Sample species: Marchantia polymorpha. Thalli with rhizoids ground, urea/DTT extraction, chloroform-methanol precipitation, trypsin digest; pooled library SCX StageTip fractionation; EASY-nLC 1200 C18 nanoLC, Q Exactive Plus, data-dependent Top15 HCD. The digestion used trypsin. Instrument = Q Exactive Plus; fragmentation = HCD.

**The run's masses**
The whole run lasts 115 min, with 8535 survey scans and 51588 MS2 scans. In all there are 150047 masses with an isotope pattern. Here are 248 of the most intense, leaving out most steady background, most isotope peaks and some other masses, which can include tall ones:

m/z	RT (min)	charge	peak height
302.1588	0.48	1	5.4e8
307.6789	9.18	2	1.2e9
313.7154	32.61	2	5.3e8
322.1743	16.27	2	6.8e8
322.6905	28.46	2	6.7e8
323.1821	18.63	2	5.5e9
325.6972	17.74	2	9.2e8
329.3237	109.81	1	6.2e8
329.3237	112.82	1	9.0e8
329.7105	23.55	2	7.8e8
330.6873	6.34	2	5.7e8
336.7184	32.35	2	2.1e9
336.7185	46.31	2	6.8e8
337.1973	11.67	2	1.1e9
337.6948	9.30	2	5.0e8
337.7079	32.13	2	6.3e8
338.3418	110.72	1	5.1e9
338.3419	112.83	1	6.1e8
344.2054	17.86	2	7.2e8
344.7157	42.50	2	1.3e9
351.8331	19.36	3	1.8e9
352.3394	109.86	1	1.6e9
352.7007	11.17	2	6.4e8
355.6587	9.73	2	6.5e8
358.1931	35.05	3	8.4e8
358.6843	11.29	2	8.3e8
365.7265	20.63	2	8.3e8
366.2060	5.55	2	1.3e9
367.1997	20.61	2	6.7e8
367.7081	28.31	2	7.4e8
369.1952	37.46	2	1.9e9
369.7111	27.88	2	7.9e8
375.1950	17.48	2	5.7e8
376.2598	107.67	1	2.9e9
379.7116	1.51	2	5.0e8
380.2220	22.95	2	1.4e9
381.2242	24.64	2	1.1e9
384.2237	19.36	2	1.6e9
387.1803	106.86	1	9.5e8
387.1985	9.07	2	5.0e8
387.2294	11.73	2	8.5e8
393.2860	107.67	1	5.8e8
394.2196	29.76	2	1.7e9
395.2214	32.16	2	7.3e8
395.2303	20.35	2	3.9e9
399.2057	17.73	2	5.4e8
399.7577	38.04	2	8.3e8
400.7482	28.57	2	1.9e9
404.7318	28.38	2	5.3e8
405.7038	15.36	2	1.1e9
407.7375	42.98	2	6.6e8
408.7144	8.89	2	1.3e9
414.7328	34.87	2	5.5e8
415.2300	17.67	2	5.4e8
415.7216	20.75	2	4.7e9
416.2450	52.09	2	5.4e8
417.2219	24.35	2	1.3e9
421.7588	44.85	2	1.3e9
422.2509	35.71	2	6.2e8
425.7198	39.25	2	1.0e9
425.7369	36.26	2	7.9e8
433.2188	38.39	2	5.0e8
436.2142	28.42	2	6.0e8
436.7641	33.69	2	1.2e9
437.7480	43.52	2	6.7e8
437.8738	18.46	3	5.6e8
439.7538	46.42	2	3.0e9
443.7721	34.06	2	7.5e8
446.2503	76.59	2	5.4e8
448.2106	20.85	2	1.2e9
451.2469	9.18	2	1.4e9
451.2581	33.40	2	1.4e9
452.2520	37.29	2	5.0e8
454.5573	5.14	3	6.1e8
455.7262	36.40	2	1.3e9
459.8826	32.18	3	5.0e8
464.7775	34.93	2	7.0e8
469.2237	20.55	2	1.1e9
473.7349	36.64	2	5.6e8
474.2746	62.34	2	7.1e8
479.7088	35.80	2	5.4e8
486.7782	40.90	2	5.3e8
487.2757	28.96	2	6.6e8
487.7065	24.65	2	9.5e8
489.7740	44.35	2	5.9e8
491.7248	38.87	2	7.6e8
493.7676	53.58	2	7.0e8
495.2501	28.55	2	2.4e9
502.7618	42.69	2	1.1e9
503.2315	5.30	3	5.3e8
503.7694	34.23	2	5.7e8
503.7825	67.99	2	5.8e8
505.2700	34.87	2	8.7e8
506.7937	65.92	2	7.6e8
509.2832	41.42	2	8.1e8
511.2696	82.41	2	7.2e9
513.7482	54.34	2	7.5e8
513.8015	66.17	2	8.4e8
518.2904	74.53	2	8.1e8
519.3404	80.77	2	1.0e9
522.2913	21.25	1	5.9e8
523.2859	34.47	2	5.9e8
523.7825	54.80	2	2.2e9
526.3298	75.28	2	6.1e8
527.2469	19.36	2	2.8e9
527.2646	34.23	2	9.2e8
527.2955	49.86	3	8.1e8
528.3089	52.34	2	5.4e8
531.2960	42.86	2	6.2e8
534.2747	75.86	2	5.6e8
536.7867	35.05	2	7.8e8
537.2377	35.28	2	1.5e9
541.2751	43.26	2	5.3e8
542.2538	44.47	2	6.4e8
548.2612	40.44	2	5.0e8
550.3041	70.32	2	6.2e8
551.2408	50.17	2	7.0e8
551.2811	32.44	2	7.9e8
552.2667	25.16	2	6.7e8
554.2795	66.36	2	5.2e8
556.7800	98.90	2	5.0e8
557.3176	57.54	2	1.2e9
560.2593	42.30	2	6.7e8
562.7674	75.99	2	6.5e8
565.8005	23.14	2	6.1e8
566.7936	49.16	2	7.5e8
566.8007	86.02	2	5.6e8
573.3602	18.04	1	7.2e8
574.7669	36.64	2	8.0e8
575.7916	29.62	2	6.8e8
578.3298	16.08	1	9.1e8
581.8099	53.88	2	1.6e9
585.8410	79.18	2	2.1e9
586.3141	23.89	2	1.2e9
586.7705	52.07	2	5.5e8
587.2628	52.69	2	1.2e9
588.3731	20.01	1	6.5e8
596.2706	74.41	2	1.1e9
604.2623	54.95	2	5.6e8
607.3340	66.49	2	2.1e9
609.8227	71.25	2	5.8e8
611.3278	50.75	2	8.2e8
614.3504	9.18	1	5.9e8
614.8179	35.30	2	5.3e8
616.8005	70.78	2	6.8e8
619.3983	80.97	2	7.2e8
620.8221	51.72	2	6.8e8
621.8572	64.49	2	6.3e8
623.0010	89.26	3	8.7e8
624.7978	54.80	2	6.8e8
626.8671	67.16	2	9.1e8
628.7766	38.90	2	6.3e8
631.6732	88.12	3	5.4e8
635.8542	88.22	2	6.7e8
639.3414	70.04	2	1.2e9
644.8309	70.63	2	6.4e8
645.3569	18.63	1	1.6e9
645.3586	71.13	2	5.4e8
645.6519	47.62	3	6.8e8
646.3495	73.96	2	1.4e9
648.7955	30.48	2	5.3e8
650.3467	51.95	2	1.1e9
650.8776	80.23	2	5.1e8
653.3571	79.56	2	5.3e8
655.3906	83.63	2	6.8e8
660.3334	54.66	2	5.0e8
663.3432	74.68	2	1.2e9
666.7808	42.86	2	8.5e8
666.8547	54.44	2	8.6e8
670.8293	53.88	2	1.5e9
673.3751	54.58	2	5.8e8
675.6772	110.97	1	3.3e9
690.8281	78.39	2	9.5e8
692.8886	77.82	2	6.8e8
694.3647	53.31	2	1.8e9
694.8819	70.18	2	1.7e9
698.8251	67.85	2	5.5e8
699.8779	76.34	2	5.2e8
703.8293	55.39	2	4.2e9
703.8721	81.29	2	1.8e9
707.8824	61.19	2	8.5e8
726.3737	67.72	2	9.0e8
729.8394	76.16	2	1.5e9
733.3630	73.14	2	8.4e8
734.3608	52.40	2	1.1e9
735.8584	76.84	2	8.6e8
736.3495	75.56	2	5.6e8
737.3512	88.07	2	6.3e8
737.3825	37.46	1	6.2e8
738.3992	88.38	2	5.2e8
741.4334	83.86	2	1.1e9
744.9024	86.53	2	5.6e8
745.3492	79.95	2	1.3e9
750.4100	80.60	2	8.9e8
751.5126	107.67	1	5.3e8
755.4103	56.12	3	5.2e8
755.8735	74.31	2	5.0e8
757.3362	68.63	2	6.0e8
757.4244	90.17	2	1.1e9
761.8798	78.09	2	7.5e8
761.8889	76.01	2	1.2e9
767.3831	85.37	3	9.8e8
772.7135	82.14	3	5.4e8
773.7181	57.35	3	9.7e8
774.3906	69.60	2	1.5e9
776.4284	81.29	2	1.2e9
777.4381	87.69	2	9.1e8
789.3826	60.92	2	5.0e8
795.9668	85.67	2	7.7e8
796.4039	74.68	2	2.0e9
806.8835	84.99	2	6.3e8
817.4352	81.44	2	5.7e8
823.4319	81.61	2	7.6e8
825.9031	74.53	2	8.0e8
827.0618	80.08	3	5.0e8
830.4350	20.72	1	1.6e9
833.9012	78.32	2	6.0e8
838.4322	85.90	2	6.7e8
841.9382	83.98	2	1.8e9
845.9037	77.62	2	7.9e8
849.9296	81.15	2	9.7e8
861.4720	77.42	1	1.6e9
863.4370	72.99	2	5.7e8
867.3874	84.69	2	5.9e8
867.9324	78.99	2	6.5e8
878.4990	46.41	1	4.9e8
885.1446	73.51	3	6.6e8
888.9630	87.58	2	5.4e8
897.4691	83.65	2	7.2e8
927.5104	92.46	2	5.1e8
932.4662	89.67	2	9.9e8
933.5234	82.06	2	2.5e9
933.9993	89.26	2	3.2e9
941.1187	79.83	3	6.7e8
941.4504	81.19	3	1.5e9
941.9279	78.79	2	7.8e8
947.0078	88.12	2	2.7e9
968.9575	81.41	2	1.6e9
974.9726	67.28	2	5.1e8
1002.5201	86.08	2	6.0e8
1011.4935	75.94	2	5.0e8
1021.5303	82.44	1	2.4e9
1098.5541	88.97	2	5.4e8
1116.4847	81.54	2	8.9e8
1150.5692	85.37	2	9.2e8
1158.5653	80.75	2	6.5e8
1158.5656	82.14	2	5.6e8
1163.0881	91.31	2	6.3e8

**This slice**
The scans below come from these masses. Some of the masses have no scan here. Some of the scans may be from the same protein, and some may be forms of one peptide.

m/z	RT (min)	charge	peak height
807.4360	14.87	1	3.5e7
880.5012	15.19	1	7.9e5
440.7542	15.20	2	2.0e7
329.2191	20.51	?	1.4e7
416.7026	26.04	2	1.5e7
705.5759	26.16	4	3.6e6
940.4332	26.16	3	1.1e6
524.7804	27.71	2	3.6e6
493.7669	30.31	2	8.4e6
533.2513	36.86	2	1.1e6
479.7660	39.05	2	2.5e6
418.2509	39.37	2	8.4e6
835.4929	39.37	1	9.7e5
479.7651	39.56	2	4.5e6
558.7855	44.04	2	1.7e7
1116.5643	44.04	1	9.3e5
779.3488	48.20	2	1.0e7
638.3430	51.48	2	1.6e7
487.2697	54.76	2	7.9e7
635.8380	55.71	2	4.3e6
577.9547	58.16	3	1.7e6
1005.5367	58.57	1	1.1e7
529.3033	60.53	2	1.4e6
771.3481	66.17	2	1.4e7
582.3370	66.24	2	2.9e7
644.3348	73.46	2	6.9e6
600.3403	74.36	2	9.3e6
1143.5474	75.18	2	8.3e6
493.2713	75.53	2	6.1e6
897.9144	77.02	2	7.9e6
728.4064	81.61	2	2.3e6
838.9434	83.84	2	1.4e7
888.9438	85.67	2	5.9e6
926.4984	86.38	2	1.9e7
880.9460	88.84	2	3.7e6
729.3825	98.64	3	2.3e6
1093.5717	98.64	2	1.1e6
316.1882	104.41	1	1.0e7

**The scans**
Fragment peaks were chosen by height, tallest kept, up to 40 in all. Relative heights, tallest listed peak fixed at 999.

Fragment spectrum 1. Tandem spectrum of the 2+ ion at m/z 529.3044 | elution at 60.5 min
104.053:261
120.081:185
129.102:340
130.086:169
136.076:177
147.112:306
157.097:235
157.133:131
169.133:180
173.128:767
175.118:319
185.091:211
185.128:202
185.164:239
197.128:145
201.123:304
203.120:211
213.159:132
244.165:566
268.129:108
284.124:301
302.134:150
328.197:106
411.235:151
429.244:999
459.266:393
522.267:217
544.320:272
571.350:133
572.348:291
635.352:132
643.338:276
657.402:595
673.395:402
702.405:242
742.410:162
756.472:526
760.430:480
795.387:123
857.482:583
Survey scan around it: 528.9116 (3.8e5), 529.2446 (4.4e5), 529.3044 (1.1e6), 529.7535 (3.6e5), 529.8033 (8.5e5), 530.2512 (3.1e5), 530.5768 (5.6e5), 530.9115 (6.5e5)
Annotated peaks: 175.118 (y1); 459.266 (y4); 572.348 (y5); 673.395 (y6); 760.430 (y7); 857.482 (y8); 429.244 (y8++); 201.123 (b2); 328.197 (y6-H2O++); 173.128 (a2); 157.097 (int(PS-CO)); 185.091 (int(PS))
Candidate: SLPSTIGNLR - 0.90
Source protein: Uncharacterized protein (AXG93_1335s1320, A0A176W693)

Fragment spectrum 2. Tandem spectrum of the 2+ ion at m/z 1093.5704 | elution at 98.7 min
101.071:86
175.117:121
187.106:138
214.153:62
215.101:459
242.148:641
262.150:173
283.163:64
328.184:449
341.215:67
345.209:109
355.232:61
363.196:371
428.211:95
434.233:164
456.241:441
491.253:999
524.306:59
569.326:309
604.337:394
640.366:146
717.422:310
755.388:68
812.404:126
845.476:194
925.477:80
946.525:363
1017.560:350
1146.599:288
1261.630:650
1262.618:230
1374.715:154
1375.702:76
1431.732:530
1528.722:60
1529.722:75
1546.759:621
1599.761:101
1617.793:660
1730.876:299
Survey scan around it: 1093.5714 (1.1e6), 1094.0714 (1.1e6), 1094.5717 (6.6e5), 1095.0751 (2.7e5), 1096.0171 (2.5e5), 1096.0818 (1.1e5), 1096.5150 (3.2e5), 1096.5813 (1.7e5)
Annotated peaks: 175.117 (y1); 262.150 (y2); 363.196 (y3); 434.233 (y4); 491.253 (y5); 604.337 (y6); 717.422 (y7); 845.476 (y8); 946.525 (y9); 1017.560 (y10); 1146.599 (y11); 1261.630 (y12); 1374.715 (y13); 1431.732 (y14); 1546.759 (y15); 1617.793 (y16); 1730.876 (y17); 215.101 (b2); 328.184 (b3); 456.241 (b4); 569.326 (b5); 640.366 (b6); 755.388 (b7); 812.404 (b8); 1529.722 (y15-NH3); 187.106 (a2); 214.153 (int(LQ-CO)); 242.148 (int(LQ)); 341.215 (int(VLQ)); 355.232 (int(LQL)); 428.211 (int(QLAD)); 101.071 (imm. Q)
Candidate: DVLQLADGLDEATQLLGATSR - 0.99
Source protein: Nicastrin (Mp_3g24730, A0AAF6B4G0)

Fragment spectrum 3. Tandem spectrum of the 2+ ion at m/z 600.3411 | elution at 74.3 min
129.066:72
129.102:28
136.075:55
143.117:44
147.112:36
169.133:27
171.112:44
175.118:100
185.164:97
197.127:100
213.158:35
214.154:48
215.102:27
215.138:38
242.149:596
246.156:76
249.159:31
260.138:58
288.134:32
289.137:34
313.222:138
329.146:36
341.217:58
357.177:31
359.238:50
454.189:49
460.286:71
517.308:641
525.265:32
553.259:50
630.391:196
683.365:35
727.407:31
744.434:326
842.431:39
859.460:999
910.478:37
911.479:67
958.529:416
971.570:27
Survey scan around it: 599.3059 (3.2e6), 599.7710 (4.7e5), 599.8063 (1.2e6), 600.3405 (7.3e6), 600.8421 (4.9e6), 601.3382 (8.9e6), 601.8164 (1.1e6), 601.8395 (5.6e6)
Annotated peaks: 175.118 (y1); 246.156 (y2); 359.238 (y3); 744.434 (y6); 859.460 (y7); 958.529 (y8); 129.066 (b2); 242.149 (b3); 341.217 (b4); 727.407 (y6-NH3); 842.431 (y7-NH3); 214.154 (a3); 313.222 (a4); 143.117 (int(GI-CO)); 171.112 (int(GI)); 185.164 (int(IV-CO)); 213.158 (int(IV)); 215.102 (int(VD))
Candidate: AGIVDEKQLAR - 0.99
Source protein: Uncharacterized protein (Mp_3g13860, A0AAF6B0J0)

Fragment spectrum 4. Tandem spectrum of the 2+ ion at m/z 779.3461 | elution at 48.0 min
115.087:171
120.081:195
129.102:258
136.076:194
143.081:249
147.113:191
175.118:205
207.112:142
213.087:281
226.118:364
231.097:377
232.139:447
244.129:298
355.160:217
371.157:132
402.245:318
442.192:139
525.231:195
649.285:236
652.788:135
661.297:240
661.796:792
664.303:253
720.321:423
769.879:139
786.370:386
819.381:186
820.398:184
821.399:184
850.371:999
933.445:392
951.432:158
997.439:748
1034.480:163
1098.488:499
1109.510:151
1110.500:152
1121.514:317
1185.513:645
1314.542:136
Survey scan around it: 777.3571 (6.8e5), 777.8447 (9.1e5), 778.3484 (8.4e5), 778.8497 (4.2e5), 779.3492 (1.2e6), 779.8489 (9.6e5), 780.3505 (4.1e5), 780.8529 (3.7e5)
Annotated peaks: 175.118 (y1); 232.139 (y2); 402.245 (y4); 664.303 (y6); 850.371 (y8); 997.439 (y9); 1098.488 (y10); 1185.513 (y11); 143.081 (b2); 244.129 (b3); 786.370 (y8-CH4SO); 933.445 (y9-CH4SO); 1121.514 (y11-CH4SO); 226.118 (b3-H2O); 355.160 (b4-H2O); 442.192 (b5-H2O); 115.087 (a2); 213.087 (int(TE-H2O)); 231.097 (int(TE)); 120.081 (imm. F)
Candidate: AATESTFGEM(+15.99)DGIGR - 0.99
Source protein: Red chlorophyll catabolite reductase (AXG93_1200s1580, A0A176WM19)

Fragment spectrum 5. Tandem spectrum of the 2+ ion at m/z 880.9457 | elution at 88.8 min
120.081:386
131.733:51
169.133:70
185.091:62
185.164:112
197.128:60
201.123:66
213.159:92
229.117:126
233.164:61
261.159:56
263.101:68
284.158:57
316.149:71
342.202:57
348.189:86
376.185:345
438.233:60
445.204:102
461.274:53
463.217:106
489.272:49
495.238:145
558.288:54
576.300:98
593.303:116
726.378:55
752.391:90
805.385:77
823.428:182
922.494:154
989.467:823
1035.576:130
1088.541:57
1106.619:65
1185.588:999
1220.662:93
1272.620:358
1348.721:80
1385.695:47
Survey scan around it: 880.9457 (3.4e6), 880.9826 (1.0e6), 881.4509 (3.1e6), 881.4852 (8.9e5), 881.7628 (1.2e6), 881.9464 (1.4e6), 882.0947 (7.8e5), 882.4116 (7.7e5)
Annotated peaks: 593.303 (y5); 805.385 (y7); 989.467 (y9); 495.238 (y9++); 1088.541 (y10); 1185.588 (y11); 1272.620 (y12); 1385.695 (y13); 229.117 (b2); 376.185 (b3); 489.272 (b4); 576.300 (b5); 558.288 (b5-H2O); 201.123 (a2); 348.189 (a3); 461.274 (a4); 169.133 (int(PV-CO)); 185.091 (int(SP)); 197.128 (int(PV)); 233.164 (int(FL-CO)); 261.159 (int(FL)); 263.101 (int(DF)); 284.158 (int(SPV)); 316.149 (int(DLS)); 463.217 (int(DFLS)); 120.081 (imm. F)
Candidate: LDFLSPVPSPDLSMSR - 0.99
Source protein: Uncharacterized protein (AXG93_3818s1330, A0A176VJM2)
Likely interfering peptide: VIEAGANALVAGSAVYGAK [z=2] - 213.159 (b2); 342.202 (b3); 438.233 (y4); 726.378 (b8); 752.391 (y8); 823.428 (y9); 922.494 (y10); 1035.576 (y11); 1106.619 (y12); 1220.662 (y13); 1348.721 (y15)

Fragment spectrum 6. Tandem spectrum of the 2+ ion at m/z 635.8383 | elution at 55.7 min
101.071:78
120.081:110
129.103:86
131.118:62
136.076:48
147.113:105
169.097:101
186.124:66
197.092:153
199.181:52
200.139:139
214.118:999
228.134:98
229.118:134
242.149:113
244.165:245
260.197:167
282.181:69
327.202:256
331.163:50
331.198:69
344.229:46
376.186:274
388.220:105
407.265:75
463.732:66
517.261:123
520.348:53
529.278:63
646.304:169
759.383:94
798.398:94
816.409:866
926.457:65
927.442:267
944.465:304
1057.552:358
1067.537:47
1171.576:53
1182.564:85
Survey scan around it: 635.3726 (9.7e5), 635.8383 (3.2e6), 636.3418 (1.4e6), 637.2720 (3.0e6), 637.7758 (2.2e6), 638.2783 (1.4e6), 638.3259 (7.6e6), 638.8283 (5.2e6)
Annotated peaks: 147.113 (y1); 244.165 (y2); 331.198 (y3); 388.220 (y4); 517.261 (y5); 646.304 (y6); 759.383 (y7); 816.409 (y8); 944.465 (y9); 1057.552 (y10); 529.278 (y10++); 214.118 (b2); 327.202 (b3); 129.103 (y1-H2O); 798.398 (y8-H2O); 926.457 (y9-H2O); 927.442 (y9-NH3); 463.732 (y9-H2O++); 197.092 (b2-NH3); 186.124 (a2); 200.139 (int(NL-CO)); 228.134 (int(NL)); 242.149 (int(LQ)); 101.071 (imm. Q)
Candidate: VNLQGLEEGSPK - 0.99
Source protein: Plant synaptotagmin (Mp_4g19570, A0AAF6BBM6)

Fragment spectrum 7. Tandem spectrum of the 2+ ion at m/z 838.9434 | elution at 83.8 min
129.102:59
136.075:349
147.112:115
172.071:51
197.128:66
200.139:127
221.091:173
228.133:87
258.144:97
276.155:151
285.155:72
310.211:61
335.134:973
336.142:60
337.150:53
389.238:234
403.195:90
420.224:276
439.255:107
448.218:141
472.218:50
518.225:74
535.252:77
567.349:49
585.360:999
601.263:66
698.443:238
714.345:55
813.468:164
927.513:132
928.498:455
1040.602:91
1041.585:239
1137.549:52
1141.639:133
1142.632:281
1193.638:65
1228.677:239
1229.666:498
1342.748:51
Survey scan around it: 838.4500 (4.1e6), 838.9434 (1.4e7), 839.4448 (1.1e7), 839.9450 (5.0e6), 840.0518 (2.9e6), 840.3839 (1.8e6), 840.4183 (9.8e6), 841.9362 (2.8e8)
Annotated peaks: 147.112 (y1); 276.155 (y2); 389.238 (y3); 585.360 (y5); 698.443 (y6); 813.468 (y7); 928.498 (y8); 1041.585 (y9); 1142.632 (y10); 1229.666 (y11); 1342.748 (y12); 221.091 (b2); 335.134 (b3); 448.218 (b4); 535.252 (b5); 129.102 (y1-H2O); 258.144 (y2-H2O); 567.349 (y5-H2O); 518.225 (b5-NH3); 420.224 (a4); 172.071 (int(GN)); 197.128 (int(PV)); 200.139 (int(NL-CO)); 228.133 (int(NL)); 285.155 (int(GNL)); 310.211 (int(IPV)); 439.255 (int(PVLE)); 136.075 (imm. Y)
Candidate: YGNLSTLN(+0.98)DIPVLEK - 0.95
Source protein: 50S ribosomal protein L31 (AXG93_167s1390, A0A176WNA1)

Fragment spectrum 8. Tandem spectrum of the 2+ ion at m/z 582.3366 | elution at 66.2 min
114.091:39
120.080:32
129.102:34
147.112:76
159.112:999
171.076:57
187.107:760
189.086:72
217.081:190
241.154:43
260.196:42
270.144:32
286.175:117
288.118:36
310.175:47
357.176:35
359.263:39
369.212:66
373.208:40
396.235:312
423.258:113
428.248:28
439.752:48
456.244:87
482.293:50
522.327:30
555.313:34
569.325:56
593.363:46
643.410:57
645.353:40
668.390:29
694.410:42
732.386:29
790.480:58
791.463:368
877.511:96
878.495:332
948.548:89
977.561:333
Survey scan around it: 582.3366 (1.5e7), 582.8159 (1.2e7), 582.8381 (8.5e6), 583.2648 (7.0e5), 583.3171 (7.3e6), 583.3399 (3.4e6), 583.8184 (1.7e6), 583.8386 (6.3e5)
Annotated peaks: 147.112 (y1); 310.175 (y2); 423.258 (y3); 522.327 (y4); 593.363 (y5); 694.410 (y6); 791.463 (y7); 396.235 (y7++); 878.495 (y8); 439.752 (y8++); 977.561 (y9); 187.107 (b2); 286.175 (b3); 373.208 (b4); 129.102 (y1-H2O); 159.112 (a2); 270.144 (int(PTA)); 357.176 (int(SPTA)); 369.212 (int(PTAV)); 482.293 (int(PTAVL))
Candidate: SVVSPTAVLYK - 0.99
Source protein: Red chlorophyll catabolite reductase (AXG93_1200s1580, A0A176WM19)
Likely interfering peptide: TDASFNAVVLK [z=2] - 217.081 (b2); 260.196 (y2); 288.118 (b3); 359.263 (y3); 643.410 (y6); 790.480 (y7); 877.511 (y8); 948.548 (y9)

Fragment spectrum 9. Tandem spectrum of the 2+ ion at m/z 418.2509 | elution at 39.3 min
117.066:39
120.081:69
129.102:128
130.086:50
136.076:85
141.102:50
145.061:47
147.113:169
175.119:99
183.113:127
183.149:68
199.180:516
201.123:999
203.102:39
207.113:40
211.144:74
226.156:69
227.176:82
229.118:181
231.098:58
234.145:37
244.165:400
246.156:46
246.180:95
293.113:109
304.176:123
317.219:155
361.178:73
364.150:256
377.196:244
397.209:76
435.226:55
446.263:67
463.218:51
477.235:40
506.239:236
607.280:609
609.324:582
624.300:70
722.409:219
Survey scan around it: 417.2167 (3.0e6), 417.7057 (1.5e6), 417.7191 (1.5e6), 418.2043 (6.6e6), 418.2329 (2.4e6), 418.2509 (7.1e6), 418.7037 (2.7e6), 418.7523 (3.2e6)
Annotated peaks: 147.113 (y1); 246.180 (y2); 317.219 (y3); 446.263 (y4); 609.324 (y5); 722.409 (y6); 227.176 (b2); 129.102 (y1-H2O); 130.086 (y1-NH3); 199.180 (a2); 364.150 (int(YEA)); 463.218 (int(YEAV)); 477.235 (int(IYEA)); 136.076 (imm. Y)
Candidate: IIYEAVK - 0.99
Source protein: Peptidase S9 prolyl oligopeptidase catalytic domain-containing protein (Mp_1g25790, A0AAF6AUA0)

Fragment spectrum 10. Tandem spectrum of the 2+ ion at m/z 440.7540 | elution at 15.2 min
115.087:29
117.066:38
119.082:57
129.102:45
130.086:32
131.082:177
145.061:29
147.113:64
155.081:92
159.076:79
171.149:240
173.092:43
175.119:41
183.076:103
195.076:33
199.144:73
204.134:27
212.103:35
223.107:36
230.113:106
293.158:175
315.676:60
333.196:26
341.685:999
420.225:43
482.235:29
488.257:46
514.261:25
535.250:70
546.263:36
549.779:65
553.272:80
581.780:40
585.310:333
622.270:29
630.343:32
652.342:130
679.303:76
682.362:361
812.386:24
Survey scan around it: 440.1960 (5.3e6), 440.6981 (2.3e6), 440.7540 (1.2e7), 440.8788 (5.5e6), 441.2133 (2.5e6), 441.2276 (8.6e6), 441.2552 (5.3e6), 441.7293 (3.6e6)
Annotated peaks: 175.119 (y1); 488.257 (y4); 585.310 (y5); 293.158 (y5++); 682.362 (y6); 341.685 (y6++); 199.144 (b2); 171.149 (a2); 212.103 (int(PN))
Candidate: VVPPNQAR - 0.90
Source protein: Peptidase S9 prolyl oligopeptidase catalytic domain-containing protein (Mp_1g25790, A0AAF6AUA0)

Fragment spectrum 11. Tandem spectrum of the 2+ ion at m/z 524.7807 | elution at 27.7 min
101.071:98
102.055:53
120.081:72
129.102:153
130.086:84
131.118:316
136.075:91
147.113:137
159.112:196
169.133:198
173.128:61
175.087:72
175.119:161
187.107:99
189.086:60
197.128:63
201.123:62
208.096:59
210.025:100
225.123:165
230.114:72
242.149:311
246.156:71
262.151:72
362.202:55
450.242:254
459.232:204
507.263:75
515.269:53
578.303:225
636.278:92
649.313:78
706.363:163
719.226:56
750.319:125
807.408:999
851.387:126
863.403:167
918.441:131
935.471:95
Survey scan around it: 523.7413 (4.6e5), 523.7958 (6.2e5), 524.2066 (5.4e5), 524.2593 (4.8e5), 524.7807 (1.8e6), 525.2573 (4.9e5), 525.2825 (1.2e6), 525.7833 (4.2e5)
Annotated peaks: 175.119 (y1); 246.156 (y2); 450.242 (y4); 578.303 (y5); 706.363 (y6); 807.408 (y7); 935.471 (y8); 242.149 (b2); 918.441 (y8-NH3); 459.232 (y8-H2O++); 225.123 (b2-NH3); 230.114 (int(QT)); 101.071 (imm. Q); 120.081 (imm. F)
Candidate: IQTQQGFAR - 0.99
Source protein: Uncharacterized protein (AXG93_2167s1230, A0A176W573)

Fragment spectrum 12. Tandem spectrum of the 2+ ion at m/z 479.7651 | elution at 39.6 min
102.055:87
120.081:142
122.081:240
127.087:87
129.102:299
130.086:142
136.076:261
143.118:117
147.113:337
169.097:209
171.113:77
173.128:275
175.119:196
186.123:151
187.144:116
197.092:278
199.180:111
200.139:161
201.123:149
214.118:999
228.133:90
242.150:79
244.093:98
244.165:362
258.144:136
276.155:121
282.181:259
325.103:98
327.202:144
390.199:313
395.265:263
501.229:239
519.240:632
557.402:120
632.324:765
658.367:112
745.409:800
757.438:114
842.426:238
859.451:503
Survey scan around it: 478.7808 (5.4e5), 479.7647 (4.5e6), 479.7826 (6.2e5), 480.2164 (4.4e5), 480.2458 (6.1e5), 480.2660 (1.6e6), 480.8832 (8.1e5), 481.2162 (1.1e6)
Annotated peaks: 147.113 (y1); 276.155 (y2); 390.199 (y3); 519.240 (y4); 632.324 (y5); 745.409 (y6); 859.451 (y7); 214.118 (b2); 327.202 (b3); 129.102 (y1-H2O); 130.086 (y1-NH3); 258.144 (y2-H2O); 501.229 (y4-H2O); 842.426 (y7-NH3); 197.092 (b2-NH3); 186.123 (a2); 200.139 (int(NL-CO)); 228.133 (int(NL)); 244.093 (int(EN)); 102.055 (imm. E)
Candidate: VNLLENEK - 0.99
Source protein: Peptidase S9 prolyl oligopeptidase catalytic domain-containing protein (Mp_1g25790, A0AAF6AUA0)

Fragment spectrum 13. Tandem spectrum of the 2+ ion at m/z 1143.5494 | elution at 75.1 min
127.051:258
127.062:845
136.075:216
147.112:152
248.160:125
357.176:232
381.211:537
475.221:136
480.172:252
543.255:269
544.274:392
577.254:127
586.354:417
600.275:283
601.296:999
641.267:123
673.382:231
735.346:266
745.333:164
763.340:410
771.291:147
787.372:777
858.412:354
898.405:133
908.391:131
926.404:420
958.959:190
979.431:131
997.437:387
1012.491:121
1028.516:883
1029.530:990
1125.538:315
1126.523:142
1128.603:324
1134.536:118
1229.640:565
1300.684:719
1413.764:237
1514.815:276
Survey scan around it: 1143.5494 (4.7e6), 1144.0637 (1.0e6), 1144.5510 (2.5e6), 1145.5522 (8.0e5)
Annotated peaks: -
Candidate: not identified

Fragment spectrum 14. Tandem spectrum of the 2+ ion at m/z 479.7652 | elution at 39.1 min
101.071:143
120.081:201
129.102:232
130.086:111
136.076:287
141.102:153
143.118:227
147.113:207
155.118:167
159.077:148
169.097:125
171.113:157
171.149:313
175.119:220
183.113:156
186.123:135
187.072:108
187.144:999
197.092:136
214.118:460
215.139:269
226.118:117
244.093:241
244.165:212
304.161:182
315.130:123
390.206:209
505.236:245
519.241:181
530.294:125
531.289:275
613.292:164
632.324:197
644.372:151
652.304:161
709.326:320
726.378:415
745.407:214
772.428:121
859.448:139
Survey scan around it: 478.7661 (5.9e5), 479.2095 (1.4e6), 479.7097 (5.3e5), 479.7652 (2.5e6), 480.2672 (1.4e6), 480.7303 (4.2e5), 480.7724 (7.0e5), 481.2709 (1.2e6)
The same precursor as scan 12. The peaks in common include that scan's b2, y1, y4, y5, y6 and y7.
Annotated peaks: 147.113 (y1); 519.241 (y4); 632.324 (y5); 745.407 (y6); 859.448 (y7); 214.118 (b2); 129.102 (y1-H2O); 130.086 (y1-NH3); 197.092 (b2-NH3); 186.123 (a2)
Candidate: VNLLENEK - 0.99
Source protein: Peptidase S9 prolyl oligopeptidase catalytic domain-containing protein (Mp_1g25790, A0AAF6AUA0)

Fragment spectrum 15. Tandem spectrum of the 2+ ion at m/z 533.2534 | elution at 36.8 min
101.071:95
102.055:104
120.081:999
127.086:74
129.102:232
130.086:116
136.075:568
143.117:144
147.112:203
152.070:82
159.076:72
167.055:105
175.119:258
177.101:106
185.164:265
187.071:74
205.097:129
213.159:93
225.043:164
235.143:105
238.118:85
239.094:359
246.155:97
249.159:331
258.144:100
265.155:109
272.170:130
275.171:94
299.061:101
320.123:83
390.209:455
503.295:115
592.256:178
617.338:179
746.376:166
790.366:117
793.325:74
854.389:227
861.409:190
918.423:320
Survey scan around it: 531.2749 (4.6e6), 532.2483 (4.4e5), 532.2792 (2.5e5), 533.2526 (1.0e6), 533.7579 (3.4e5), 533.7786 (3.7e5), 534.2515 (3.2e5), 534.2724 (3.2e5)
Annotated peaks: 175.119 (y1); 246.155 (y2); 390.209 (y4); 503.295 (y5); 617.338 (y6); 746.376 (y7); 861.409 (y8); 918.423 (y9); 205.097 (b2); 320.123 (b3); 177.101 (a2); 159.076 (int(SA)); 258.144 (int(LGS)); 102.055 (imm. E); 120.081 (imm. F)
Candidate: FGDENLGSAR - 0.99
Source protein: Plant synaptotagmin (Mp_4g19570, A0AAF6BBM6)

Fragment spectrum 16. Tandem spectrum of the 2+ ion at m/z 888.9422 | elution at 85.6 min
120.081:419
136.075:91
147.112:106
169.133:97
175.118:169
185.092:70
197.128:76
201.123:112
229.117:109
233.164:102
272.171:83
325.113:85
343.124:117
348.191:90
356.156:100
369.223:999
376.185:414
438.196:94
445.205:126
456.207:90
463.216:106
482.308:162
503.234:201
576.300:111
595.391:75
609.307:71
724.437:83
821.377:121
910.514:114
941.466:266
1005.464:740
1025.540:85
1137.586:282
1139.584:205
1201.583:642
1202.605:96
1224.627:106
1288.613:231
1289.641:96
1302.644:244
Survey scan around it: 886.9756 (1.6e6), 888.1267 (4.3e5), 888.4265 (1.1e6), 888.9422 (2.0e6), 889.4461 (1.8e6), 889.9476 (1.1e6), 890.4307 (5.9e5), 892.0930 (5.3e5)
Against scan 5, this peptide measures about 15.99 Da heavier. Recurring here: scan 5's b2, b3 and b5. Shifted by that mass, divided by the ion's charge: that scan's y7 to 821.377, y9 to 1005.464, y9++ to 503.234, y11 to 1201.583, y12 to 1288.613.
Annotated peaks: 175.118 (y1); 821.377 (y7); 1005.464 (y9); 503.234 (y9++); 1201.583 (y11); 1288.613 (y12); 229.117 (b2); 376.185 (b3); 576.300 (b5); 941.466 (y9-CH4SO); 1137.586 (y11-CH4SO); 201.123 (a2); 348.191 (a3); 169.133 (int(PV-CO)); 185.092 (int(SP)); 197.128 (int(PV)); 463.216 (int(DFLS)); 120.081 (imm. F)
Candidate: LDFLSPVPSPDLSM(+15.99)SR - 0.99
Source protein: Uncharacterized protein (AXG93_3818s1330, A0A176VJM2)

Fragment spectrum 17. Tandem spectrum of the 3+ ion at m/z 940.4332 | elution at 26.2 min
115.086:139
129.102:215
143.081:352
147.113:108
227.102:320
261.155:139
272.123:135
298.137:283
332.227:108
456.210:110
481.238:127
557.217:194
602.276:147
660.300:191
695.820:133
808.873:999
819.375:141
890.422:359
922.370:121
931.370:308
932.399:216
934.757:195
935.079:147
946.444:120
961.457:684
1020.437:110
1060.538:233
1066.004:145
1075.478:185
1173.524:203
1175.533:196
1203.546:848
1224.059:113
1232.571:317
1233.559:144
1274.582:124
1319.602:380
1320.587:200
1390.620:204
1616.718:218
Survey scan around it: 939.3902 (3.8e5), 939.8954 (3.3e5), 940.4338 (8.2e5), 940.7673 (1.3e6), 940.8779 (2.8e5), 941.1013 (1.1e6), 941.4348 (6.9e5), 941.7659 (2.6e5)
Annotated peaks: 147.113 (y1); 332.227 (y3); 819.375 (y7); 890.422 (y8); 961.457 (y9); 481.238 (y9++); 1060.538 (y10); 1175.533 (y11); 1232.571 (y12); 1319.602 (y13); 660.300 (y13++); 1390.620 (y14); 695.820 (y14++); 1616.718 (y16); 808.873 (y16++); 1173.524 (y22++); 1224.059 (y23++); 1274.582 (y24++); 143.081 (b2); 272.123 (b3); 946.444 (b9); 1075.478 (b10); 1203.546 (b11); 602.276 (b11++); 129.102 (y1-H2O); 456.210 (b5-H2O); 115.086 (a2); 934.757 (p-NH3+++); 227.102 (int(PE)); 298.137 (int(PEA)); 557.217 (int(PEASGD))
Candidate: AAETTSEKQEQPEASGDVAANDEEGKK - 0.99
Source protein: ACB domain-containing protein (AXG93_2024s1020, A0A176VJE2)

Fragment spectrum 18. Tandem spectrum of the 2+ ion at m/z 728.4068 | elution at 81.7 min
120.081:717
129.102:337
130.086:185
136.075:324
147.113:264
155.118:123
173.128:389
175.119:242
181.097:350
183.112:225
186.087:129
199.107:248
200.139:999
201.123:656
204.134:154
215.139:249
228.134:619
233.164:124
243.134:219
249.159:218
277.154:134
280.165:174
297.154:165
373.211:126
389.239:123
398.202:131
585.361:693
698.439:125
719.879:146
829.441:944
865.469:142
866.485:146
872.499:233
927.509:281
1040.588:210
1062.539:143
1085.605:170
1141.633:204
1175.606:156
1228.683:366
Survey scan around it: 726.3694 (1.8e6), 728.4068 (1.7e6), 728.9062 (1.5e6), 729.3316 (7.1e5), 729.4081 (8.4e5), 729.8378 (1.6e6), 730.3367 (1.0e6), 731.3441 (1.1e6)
Against scan 7, the neutral mass is about 221.07 Da lighter. Recurring here: scan 7's y1, y3, y5 and y6.
Annotated peaks: 147.113 (y1); 389.239 (y3); 585.361 (y5); 698.439 (y6); 927.509 (y8); 1040.588 (y9); 1141.633 (y10); 1228.683 (y11); 228.134 (b2); 129.102 (y1-H2O); 130.086 (y1-NH3); 297.154 (b3-H2O); 398.202 (b4-H2O); 200.139 (a2); 719.879 (p-NH3++)
Candidate: NLSTLNDIPVLEK - 0.99
Source protein: 50S ribosomal protein L31 (AXG93_167s1390, A0A176WNA1)

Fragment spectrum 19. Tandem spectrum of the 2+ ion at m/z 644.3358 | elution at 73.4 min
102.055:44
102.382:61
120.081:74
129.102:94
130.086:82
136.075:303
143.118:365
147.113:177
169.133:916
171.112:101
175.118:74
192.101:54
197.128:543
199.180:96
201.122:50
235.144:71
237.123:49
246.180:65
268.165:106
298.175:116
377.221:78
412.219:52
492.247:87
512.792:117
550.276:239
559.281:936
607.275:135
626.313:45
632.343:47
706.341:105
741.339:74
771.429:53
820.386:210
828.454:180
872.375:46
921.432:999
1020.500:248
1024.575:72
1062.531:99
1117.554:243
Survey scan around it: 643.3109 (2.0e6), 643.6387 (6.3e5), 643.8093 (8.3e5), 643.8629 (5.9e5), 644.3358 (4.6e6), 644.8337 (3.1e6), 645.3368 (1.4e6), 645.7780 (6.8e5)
Annotated peaks: 147.113 (y1); 246.180 (y2); 377.221 (y3); 492.247 (y4); 607.275 (y5); 706.341 (y6); 820.386 (y7); 921.432 (y8); 1020.500 (y9); 1117.554 (y10); 559.281 (y10++); 171.112 (b2); 268.165 (b3); 129.102 (y1-H2O); 130.086 (y1-NH3); 550.276 (y10-H2O++); 143.118 (a2); 169.133 (int(PV-CO)); 197.128 (int(PV)); 201.122 (int(VT)); 298.175 (int(PVT)); 412.219 (int(PVTN)); 626.313 (int(PVTNVD))
Candidate: GLPVTNVDDMVK - 0.99
Source protein: Red chlorophyll catabolite reductase (AXG93_1200s1580, A0A176WM19)

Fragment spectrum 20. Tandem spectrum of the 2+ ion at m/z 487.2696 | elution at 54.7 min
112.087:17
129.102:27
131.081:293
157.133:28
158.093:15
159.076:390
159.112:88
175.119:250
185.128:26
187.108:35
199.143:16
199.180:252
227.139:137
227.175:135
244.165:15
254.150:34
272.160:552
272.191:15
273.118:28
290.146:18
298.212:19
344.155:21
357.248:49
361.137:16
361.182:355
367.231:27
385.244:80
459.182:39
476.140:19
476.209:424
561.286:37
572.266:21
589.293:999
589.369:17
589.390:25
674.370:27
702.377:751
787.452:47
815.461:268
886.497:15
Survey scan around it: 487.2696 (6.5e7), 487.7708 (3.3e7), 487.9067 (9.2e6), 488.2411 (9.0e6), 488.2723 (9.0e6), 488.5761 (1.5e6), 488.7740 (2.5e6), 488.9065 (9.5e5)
Annotated peaks: 175.119 (y1); 290.146 (y2); 361.182 (y3); 476.209 (y4); 589.293 (y5); 702.377 (y6); 815.461 (y7); 886.497 (y8); 159.076 (b2); 272.160 (b3); 385.244 (b4); 158.093 (y1-NH3); 273.118 (y2-NH3); 344.155 (y3-NH3); 459.182 (y4-NH3); 572.266 (y5-NH3); 254.150 (b3-H2O); 367.231 (b4-H2O); 131.081 (a2); 244.165 (a3); 357.248 (a4); 157.133 (int(AL-CO)); 185.128 (int(AL)); 199.180 (int(LL-CO)); 227.175 (int(LL)); 298.212 (int(ALL)); 112.087 (imm. R-NH3)
Candidate: SALLLDADR - 0.99
Source protein: 50S ribosomal protein L31 (AXG93_167s1390, A0A176WNA1)

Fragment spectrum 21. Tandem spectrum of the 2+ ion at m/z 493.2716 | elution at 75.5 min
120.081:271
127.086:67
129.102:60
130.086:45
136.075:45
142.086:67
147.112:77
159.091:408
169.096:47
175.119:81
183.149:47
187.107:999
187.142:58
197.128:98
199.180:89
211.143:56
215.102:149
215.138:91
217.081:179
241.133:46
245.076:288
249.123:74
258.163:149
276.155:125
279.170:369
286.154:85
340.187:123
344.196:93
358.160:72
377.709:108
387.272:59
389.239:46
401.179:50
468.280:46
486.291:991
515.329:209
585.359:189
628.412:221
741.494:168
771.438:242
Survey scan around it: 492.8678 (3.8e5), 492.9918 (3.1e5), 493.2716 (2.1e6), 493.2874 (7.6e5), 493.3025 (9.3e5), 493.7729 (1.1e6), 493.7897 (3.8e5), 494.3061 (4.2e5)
Annotated peaks: 147.112 (y1); 276.155 (y2); 389.239 (y3); 486.291 (y4); 585.359 (y5); 771.438 (y6); 215.102 (b2); 401.179 (b3); 129.102 (y1-H2O); 130.086 (y1-NH3); 468.280 (y4-H2O); 377.709 (y6-NH3++); 187.107 (a2); 183.149 (int(PL-CO)); 197.128 (int(VP)); 211.143 (int(PL)); 286.154 (int(VW)); 340.187 (int(PLE)); 159.091 (imm. W)
Candidate: DVWVPLEK - 0.99
Source protein: Plant synaptotagmin (Mp_4g19570, A0AAF6BBM6)

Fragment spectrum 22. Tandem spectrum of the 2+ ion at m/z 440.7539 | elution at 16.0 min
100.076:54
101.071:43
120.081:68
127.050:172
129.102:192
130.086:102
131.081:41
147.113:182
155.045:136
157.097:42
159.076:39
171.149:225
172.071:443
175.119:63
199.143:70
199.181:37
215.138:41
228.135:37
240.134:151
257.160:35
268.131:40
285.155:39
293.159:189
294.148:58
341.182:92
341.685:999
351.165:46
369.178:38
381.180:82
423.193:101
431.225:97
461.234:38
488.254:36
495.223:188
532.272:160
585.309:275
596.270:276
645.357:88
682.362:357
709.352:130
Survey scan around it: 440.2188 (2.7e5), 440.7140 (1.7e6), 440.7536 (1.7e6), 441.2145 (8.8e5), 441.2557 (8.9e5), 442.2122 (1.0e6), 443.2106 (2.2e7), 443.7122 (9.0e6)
The same precursor as scan 10. Recurring here: that scan's b2, y1, y4, y5, y5++, y6 and y6++.
Annotated peaks: 175.119 (y1); 488.254 (y4); 585.309 (y5); 293.159 (y5++); 682.362 (y6); 341.685 (y6++); 199.143 (b2); 171.149 (a2); 101.071 (imm. Q)
Candidate: VVPPNQAR - 0.98
Source protein: Peptidase S9 prolyl oligopeptidase catalytic domain-containing protein (Mp_1g25790, A0AAF6AUA0)

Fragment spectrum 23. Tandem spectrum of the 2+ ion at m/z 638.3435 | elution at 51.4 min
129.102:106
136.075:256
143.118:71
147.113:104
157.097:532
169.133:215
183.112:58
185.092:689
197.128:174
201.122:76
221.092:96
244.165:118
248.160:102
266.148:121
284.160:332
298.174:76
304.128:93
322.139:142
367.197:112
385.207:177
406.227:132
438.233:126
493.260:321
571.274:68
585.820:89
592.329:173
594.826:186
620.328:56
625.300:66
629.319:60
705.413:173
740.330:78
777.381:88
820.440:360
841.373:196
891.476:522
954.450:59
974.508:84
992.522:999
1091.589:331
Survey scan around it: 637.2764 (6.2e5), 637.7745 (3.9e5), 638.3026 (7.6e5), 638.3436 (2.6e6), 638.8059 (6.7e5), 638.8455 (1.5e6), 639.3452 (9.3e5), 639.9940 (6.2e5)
Annotated peaks: 147.113 (y1); 248.160 (y2); 406.227 (y4); 493.260 (y5); 592.329 (y6); 705.413 (y7); 820.440 (y8); 891.476 (y9); 992.522 (y10); 1091.589 (y11); 594.826 (y12++); 185.092 (b2); 284.160 (b3); 385.207 (b4); 571.274 (b6); 129.102 (y1-H2O); 974.508 (y10-H2O); 585.820 (y12-H2O++); 266.148 (b3-H2O); 367.197 (b4-H2O); 438.233 (b5-H2O); 157.097 (a2); 169.133 (int(PV-CO)); 183.112 (int(VT-H2O)); 197.128 (int(PV)); 201.122 (int(VT)); 298.174 (int(PVT))
Candidate: SPVTADLVSGTTK - 0.99
Source protein: Peptidase S9 prolyl oligopeptidase catalytic domain-containing protein (Mp_1g25790, A0AAF6AUA0)

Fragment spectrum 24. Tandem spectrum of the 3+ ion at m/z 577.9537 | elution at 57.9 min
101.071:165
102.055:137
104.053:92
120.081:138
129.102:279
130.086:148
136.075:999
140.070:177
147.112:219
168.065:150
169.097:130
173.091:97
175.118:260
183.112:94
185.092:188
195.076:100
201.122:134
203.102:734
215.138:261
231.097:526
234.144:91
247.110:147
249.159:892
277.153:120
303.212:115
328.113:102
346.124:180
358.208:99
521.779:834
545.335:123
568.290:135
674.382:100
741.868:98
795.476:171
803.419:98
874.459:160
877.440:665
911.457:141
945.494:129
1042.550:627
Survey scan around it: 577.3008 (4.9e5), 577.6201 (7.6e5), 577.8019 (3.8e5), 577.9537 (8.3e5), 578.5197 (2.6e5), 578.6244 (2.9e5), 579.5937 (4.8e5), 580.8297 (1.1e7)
Annotated peaks: 175.118 (y1); 303.212 (y2); 545.335 (y4); 674.382 (y5); 803.419 (y6); 874.459 (y7); 945.494 (y8); 1042.550 (y9); 521.779 (y9++); 231.097 (b2); 741.868 (y13-H2O++); 203.102 (a2); 328.113 (int(ETD-H2O)); 346.124 (int(ETD)); 102.055 (imm. E)
Candidate: TEETDLPAAEELEKR picked at isotope +1 - 0.99
Source protein: ACB domain-containing protein (AXG93_2024s1020, A0A176VJE2)

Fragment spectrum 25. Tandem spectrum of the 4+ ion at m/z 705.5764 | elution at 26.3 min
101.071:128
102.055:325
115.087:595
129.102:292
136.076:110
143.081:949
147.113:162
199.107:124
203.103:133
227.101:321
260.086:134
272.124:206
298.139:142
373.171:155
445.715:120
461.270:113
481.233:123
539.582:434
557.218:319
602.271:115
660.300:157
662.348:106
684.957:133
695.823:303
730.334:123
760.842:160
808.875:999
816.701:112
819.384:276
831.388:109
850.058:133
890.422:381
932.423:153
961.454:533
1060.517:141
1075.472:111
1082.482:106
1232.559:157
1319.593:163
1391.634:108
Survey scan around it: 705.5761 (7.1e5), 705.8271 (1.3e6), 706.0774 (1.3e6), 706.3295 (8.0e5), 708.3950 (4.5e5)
The same neutral mass as scan 17, in a different charge state and at about the same time. The peaks in common include that scan's y9, y9++, y10, y12, y13, y13++, y14++ and y16++.
Annotated peaks: 147.113 (y1); 461.270 (y4); 819.384 (y7); 890.422 (y8); 445.715 (y8++); 961.454 (y9); 481.233 (y9++); 1060.517 (y10); 1232.559 (y12); 1319.593 (y13); 660.300 (y13++); 695.823 (y14++); 808.875 (y16++); 539.582 (y16+++); 850.058 (y24+++); 143.081 (b2); 272.124 (b3); 373.171 (b4); 1075.472 (b10); 602.271 (b11++); 129.102 (y1-H2O); 115.087 (a2); 199.107 (int(PE-CO)); 203.103 (int(TT)); 227.101 (int(PE)); 260.086 (int(SGD)); 298.139 (int(PEA)); 557.218 (int(PEASGD)); 101.071 (imm. Q); 102.055 (imm. E)
Candidate: AAETTSEKQEQPEASGDVAANDEEGKK - 0.99
Source protein: ACB domain-containing protein (AXG93_2024s1020, A0A176VJE2)

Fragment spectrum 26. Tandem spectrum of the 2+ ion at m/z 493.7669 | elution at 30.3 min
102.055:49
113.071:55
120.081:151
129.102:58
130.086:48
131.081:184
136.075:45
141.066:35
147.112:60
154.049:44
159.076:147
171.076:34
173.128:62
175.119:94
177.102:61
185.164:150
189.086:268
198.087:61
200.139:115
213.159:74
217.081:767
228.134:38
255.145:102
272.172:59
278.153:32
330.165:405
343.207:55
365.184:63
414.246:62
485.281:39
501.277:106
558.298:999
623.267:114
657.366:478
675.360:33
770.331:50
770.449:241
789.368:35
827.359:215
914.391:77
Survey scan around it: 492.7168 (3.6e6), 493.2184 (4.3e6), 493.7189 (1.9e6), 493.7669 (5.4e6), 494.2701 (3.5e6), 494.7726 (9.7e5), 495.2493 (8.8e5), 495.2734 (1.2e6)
Annotated peaks: 175.119 (y1); 272.172 (y2); 343.207 (y3); 414.246 (y4); 501.277 (y5); 558.298 (y6); 657.366 (y7); 770.449 (y8); 217.081 (b2); 330.165 (b3); 255.145 (y2-NH3); 189.086 (a2); 131.081 (int(SA-CO)); 141.066 (int(SA-H2O)); 159.076 (int(SA)); 185.164 (int(LV-CO)); 213.159 (int(LV)); 102.055 (imm. E)
Candidate: SELVGSAAPR - 0.99
Source protein: ACB domain-containing protein (AXG93_2024s1020, A0A176VJE2)

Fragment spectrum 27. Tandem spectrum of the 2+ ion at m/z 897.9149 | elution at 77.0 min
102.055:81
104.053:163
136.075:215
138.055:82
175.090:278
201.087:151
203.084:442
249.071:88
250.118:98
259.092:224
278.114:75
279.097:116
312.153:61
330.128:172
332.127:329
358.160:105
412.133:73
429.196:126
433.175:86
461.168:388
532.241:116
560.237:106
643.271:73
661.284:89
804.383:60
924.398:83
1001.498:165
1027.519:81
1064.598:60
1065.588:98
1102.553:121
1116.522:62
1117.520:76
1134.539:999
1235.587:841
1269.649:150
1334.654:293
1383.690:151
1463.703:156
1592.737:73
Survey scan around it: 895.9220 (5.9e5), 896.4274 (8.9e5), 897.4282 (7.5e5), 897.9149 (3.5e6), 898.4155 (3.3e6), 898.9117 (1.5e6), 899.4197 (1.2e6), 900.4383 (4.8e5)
Annotated peaks: 249.071 (y2); 412.133 (y3); 924.398 (y7); 1134.539 (y9); 1235.587 (y10); 1334.654 (y11); 1463.703 (y12); 1592.737 (y13); 203.084 (b2); 332.127 (b3); 461.168 (b4); 560.237 (b5); 661.284 (b6); 1027.519 (b9); 1269.649 (b11); 1383.690 (b12); 1116.522 (y9-H2O); 1117.520 (y9-NH3); 643.271 (b6-H2O); 175.090 (a2); 433.175 (a4); 532.241 (a5); 201.087 (int(AE)); 250.118 (int(NY-CO)); 259.092 (int(EE)); 278.114 (int(NY)); 279.097 (int(YD)); 330.128 (int(AEE)); 358.160 (int(EEV)); 429.196 (int(AEEV)); 102.055 (imm. E); 104.053 (imm. M); 136.075 (imm. Y)
Candidate: MAEEVTPLRIENYDD - 0.99
Source protein: Peptidase S9 prolyl oligopeptidase catalytic domain-containing protein (Mp_1g25790, A0AAF6AUA0)

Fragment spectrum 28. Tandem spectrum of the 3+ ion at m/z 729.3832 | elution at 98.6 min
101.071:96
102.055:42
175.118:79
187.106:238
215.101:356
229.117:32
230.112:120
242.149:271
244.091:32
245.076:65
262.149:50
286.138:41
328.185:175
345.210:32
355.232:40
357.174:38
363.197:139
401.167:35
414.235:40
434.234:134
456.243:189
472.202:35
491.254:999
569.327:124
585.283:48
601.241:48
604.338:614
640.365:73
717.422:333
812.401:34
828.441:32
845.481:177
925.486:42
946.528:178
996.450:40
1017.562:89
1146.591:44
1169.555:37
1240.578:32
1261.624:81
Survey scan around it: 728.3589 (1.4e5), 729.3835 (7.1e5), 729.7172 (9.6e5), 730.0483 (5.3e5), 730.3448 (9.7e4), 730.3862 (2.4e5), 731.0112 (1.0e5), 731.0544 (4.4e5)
The same neutral mass as scan 2, at another charge and at about the same time. Shared peaks include that scan's y4, y5, y6, y7, y8, y9, y10 and y12.
Annotated peaks: 175.118 (y1); 262.149 (y2); 363.197 (y3); 434.234 (y4); 491.254 (y5); 604.338 (y6); 717.422 (y7); 845.481 (y8); 946.528 (y9); 1017.562 (y10); 1261.624 (y12); 215.101 (b2); 328.185 (b3); 456.243 (b4); 569.327 (b5); 640.365 (b6); 925.486 (b9); 1169.555 (b11); 414.235 (y8-H2O++); 187.106 (a2); 229.117 (int(LD)); 230.112 (int(TQ)); 242.149 (int(LQ)); 244.091 (int(ADG)); 245.076 (int(DE)); 286.138 (int(DGL)); 355.232 (int(LQL)); 357.174 (int(LADG)); 401.167 (int(DGLD)); 101.071 (imm. Q); 102.055 (imm. E)
Candidate: DVLQLADGLDEATQLLGATSR - 0.99
Source protein: Nicastrin (Mp_3g24730, A0AAF6B4G0)

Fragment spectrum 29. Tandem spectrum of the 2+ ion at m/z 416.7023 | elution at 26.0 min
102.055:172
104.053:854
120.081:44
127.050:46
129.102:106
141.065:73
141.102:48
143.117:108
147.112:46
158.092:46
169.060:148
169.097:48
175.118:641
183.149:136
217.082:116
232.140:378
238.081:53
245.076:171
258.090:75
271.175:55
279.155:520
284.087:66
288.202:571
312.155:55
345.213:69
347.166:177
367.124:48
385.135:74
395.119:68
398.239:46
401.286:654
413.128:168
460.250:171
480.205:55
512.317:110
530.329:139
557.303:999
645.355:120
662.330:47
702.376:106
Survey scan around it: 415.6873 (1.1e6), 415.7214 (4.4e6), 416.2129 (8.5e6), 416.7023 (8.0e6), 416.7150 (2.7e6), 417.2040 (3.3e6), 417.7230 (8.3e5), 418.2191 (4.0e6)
Annotated peaks: 175.118 (y1); 232.140 (y2); 347.166 (y3); 460.250 (y4); 557.303 (y5); 279.155 (y5++); 158.092 (y1-NH3); 127.050 (b2-H2O); 258.090 (b3-H2O); 104.053 (imm. M)
Candidate: GSMPIDGR - 0.95
Source protein: Red chlorophyll catabolite reductase (AXG93_1200s1580, A0A176WM19)

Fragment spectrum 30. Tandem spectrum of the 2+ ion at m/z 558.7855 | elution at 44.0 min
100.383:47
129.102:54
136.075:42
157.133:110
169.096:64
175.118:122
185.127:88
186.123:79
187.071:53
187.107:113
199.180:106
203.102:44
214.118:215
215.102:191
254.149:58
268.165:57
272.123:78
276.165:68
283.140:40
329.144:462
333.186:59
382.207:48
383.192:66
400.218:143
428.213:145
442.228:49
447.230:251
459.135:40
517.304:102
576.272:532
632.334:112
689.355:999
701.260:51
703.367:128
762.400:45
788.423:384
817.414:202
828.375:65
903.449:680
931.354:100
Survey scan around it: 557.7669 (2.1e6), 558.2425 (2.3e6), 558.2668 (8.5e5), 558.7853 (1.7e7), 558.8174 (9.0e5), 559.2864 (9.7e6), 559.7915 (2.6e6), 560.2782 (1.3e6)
Annotated peaks: 175.118 (y1); 276.165 (y2); 333.186 (y3); 447.230 (y4); 576.272 (y5); 689.355 (y6); 788.423 (y7); 903.449 (y8); 214.118 (b3); 329.144 (b4); 428.213 (b5); 186.123 (a3); 400.218 (a5); 187.107 (int(VD-CO)); 215.102 (int(VD)); 272.123 (int(GVD))
Candidate: GGVDVLENGTR - 0.99
Source protein: Sialate O-acetylesterase domain-containing protein (Mp_1g17750, A0AAF6ARB0)

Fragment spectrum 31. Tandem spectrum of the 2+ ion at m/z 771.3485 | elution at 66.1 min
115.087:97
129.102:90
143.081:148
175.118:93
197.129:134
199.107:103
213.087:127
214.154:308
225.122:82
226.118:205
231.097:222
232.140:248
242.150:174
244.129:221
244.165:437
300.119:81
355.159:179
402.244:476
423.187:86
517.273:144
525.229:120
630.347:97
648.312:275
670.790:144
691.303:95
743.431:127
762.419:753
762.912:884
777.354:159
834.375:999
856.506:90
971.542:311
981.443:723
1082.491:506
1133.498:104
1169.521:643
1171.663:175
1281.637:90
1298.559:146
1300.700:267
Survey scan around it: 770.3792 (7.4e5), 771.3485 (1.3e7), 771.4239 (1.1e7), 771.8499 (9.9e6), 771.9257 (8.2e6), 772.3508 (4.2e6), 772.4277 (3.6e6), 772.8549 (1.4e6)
Compared with scan 4, the neutral mass is about 16.00 Da lighter. Shared peaks include scan 4's b2, b3, y1, y2 and y4. Shifted by that mass: scan 4's y6 to 648.312, y8 to 834.375, y9 to 981.443, y10 to 1082.491, y11 to 1169.521.
Annotated peaks: 175.118 (y1); 232.140 (y2); 402.244 (y4); 517.273 (y5); 648.312 (y6); 777.354 (y7); 834.375 (y8); 981.443 (y9); 1082.491 (y10); 1169.521 (y11); 1298.559 (y12); 143.081 (b2); 244.129 (b3); 691.303 (y13-H2O++); 226.118 (b3-H2O); 355.159 (b4-H2O); 115.087 (a2); 213.087 (int(TE-H2O)); 231.097 (int(TE))
Candidate: AATESTFGEMDGIGR - 0.99
Source protein: Red chlorophyll catabolite reductase (AXG93_1200s1580, A0A176WM19)

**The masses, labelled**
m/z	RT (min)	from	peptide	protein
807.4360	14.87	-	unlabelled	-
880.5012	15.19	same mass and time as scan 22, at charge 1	VVPPNQAR	Peptidase S9 prolyl oligopeptidase catalytic domain-containing protein (A0AAF6AUA0)
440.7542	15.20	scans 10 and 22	VVPPNQAR	Peptidase S9 prolyl oligopeptidase catalytic domain-containing protein (A0AAF6AUA0)
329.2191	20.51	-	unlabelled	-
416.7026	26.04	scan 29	GSMPIDGR	Red chlorophyll catabolite reductase (A0A176WM19)
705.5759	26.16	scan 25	AAETTSEKQEQPEASGDVAANDEEGKK	ACB domain-containing protein (A0A176VJE2)
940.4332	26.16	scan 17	AAETTSEKQEQPEASGDVAANDEEGKK	ACB domain-containing protein (A0A176VJE2)
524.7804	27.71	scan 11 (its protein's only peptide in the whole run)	IQTQQGFAR	Uncharacterized protein (A0A176W573) (rests on one peptide)
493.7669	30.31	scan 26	SELVGSAAPR	ACB domain-containing protein (A0A176VJE2)
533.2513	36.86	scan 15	FGDENLGSAR	Plant synaptotagmin (A0AAF6BBM6)
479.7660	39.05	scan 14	VNLLENEK	Peptidase S9 prolyl oligopeptidase catalytic domain-containing protein (A0AAF6AUA0)
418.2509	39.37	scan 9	IIYEAVK	Peptidase S9 prolyl oligopeptidase catalytic domain-containing protein (A0AAF6AUA0)
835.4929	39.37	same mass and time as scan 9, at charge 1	IIYEAVK	Peptidase S9 prolyl oligopeptidase catalytic domain-containing protein (A0AAF6AUA0)
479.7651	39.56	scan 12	VNLLENEK	Peptidase S9 prolyl oligopeptidase catalytic domain-containing protein (A0AAF6AUA0)
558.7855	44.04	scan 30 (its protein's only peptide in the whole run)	GGVDVLENGTR	Sialate O-acetylesterase domain-containing protein (A0AAF6ARB0) (rests on one peptide)
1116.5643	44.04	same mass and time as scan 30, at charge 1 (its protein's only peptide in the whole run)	GGVDVLENGTR	Sialate O-acetylesterase domain-containing protein (A0AAF6ARB0) (rests on one peptide)
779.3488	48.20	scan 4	AATESTFGEM(+15.99)DGIGR	Red chlorophyll catabolite reductase (A0A176WM19)
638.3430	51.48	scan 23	SPVTADLVSGTTK	Peptidase S9 prolyl oligopeptidase catalytic domain-containing protein (A0AAF6AUA0)
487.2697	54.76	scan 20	SALLLDADR	50S ribosomal protein L31 (A0A176WNA1)
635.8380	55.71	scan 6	VNLQGLEEGSPK	Plant synaptotagmin (A0AAF6BBM6)
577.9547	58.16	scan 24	TEETDLPAAEELEKR picked at isotope +1	ACB domain-containing protein (A0A176VJE2)
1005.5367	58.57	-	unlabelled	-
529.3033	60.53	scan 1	SLPSTIGNLR	Uncharacterized protein (A0A176W693)
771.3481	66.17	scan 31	AATESTFGEMDGIGR	Red chlorophyll catabolite reductase (A0A176WM19)
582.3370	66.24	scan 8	SVVSPTAVLYK	Red chlorophyll catabolite reductase (A0A176WM19)
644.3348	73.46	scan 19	GLPVTNVDDMVK	Red chlorophyll catabolite reductase (A0A176WM19)
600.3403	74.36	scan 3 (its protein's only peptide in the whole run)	AGIVDEKQLAR	Uncharacterized protein (A0AAF6B0J0) (rests on one peptide)
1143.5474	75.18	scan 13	unlabelled	-
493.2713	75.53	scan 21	DVWVPLEK	Plant synaptotagmin (A0AAF6BBM6)
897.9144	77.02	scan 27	MAEEVTPLRIENYDD	Peptidase S9 prolyl oligopeptidase catalytic domain-containing protein (A0AAF6AUA0)
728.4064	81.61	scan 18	NLSTLNDIPVLEK	50S ribosomal protein L31 (A0A176WNA1)
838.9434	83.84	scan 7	YGNLSTLN(+0.98)DIPVLEK	50S ribosomal protein L31 (A0A176WNA1)
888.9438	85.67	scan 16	LDFLSPVPSPDLSM(+15.99)SR	Uncharacterized protein (A0A176VJM2)
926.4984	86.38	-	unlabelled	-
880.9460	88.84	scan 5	LDFLSPVPSPDLSMSR	Uncharacterized protein (A0A176VJM2)
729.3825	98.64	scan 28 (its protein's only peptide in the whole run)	DVLQLADGLDEATQLLGATSR	Nicastrin (A0AAF6B4G0) (rests on one peptide)
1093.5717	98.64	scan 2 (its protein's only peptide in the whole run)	DVLQLADGLDEATQLLGATSR	Nicastrin (A0AAF6B4G0) (rests on one peptide)
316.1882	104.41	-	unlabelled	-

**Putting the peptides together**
- Scans 4, 8, 19, 29 and 31: 4 peptides of Red chlorophyll catabolite reductase (AXG93_1200s1580, A0A176WM19). These scans cover residues 69-91, 298-308 and 347-358 of its 400 residues.
- Scans 6, 15 and 21: 3 peptides of Plant synaptotagmin (Mp_4g19570, A0AAF6BBM6). These scans cover residues 561-590 of its 850 residues.
- Scans 7, 18 and 20: 3 peptides of 50S ribosomal protein L31 (AXG93_167s1390, A0A176WNA1). These scans cover residues 89-97 and 105-119 of its 137 residues.
- Scans 9, 10, 12, 14, 22, 23 and 27: 5 peptides of Peptidase S9 prolyl oligopeptidase catalytic domain-containing protein (Mp_1g25790, A0AAF6AUA0). These scans cover residues 102-114, 454-461, 690-704 and 748-762 of its 762 residues.
- Scans 17, 24, 25 and 26: 3 peptides of ACB domain-containing protein (AXG93_2024s1020, A0A176VJE2). These scans cover residues 83-92, 97-111 and 162-188 of its 461 residues.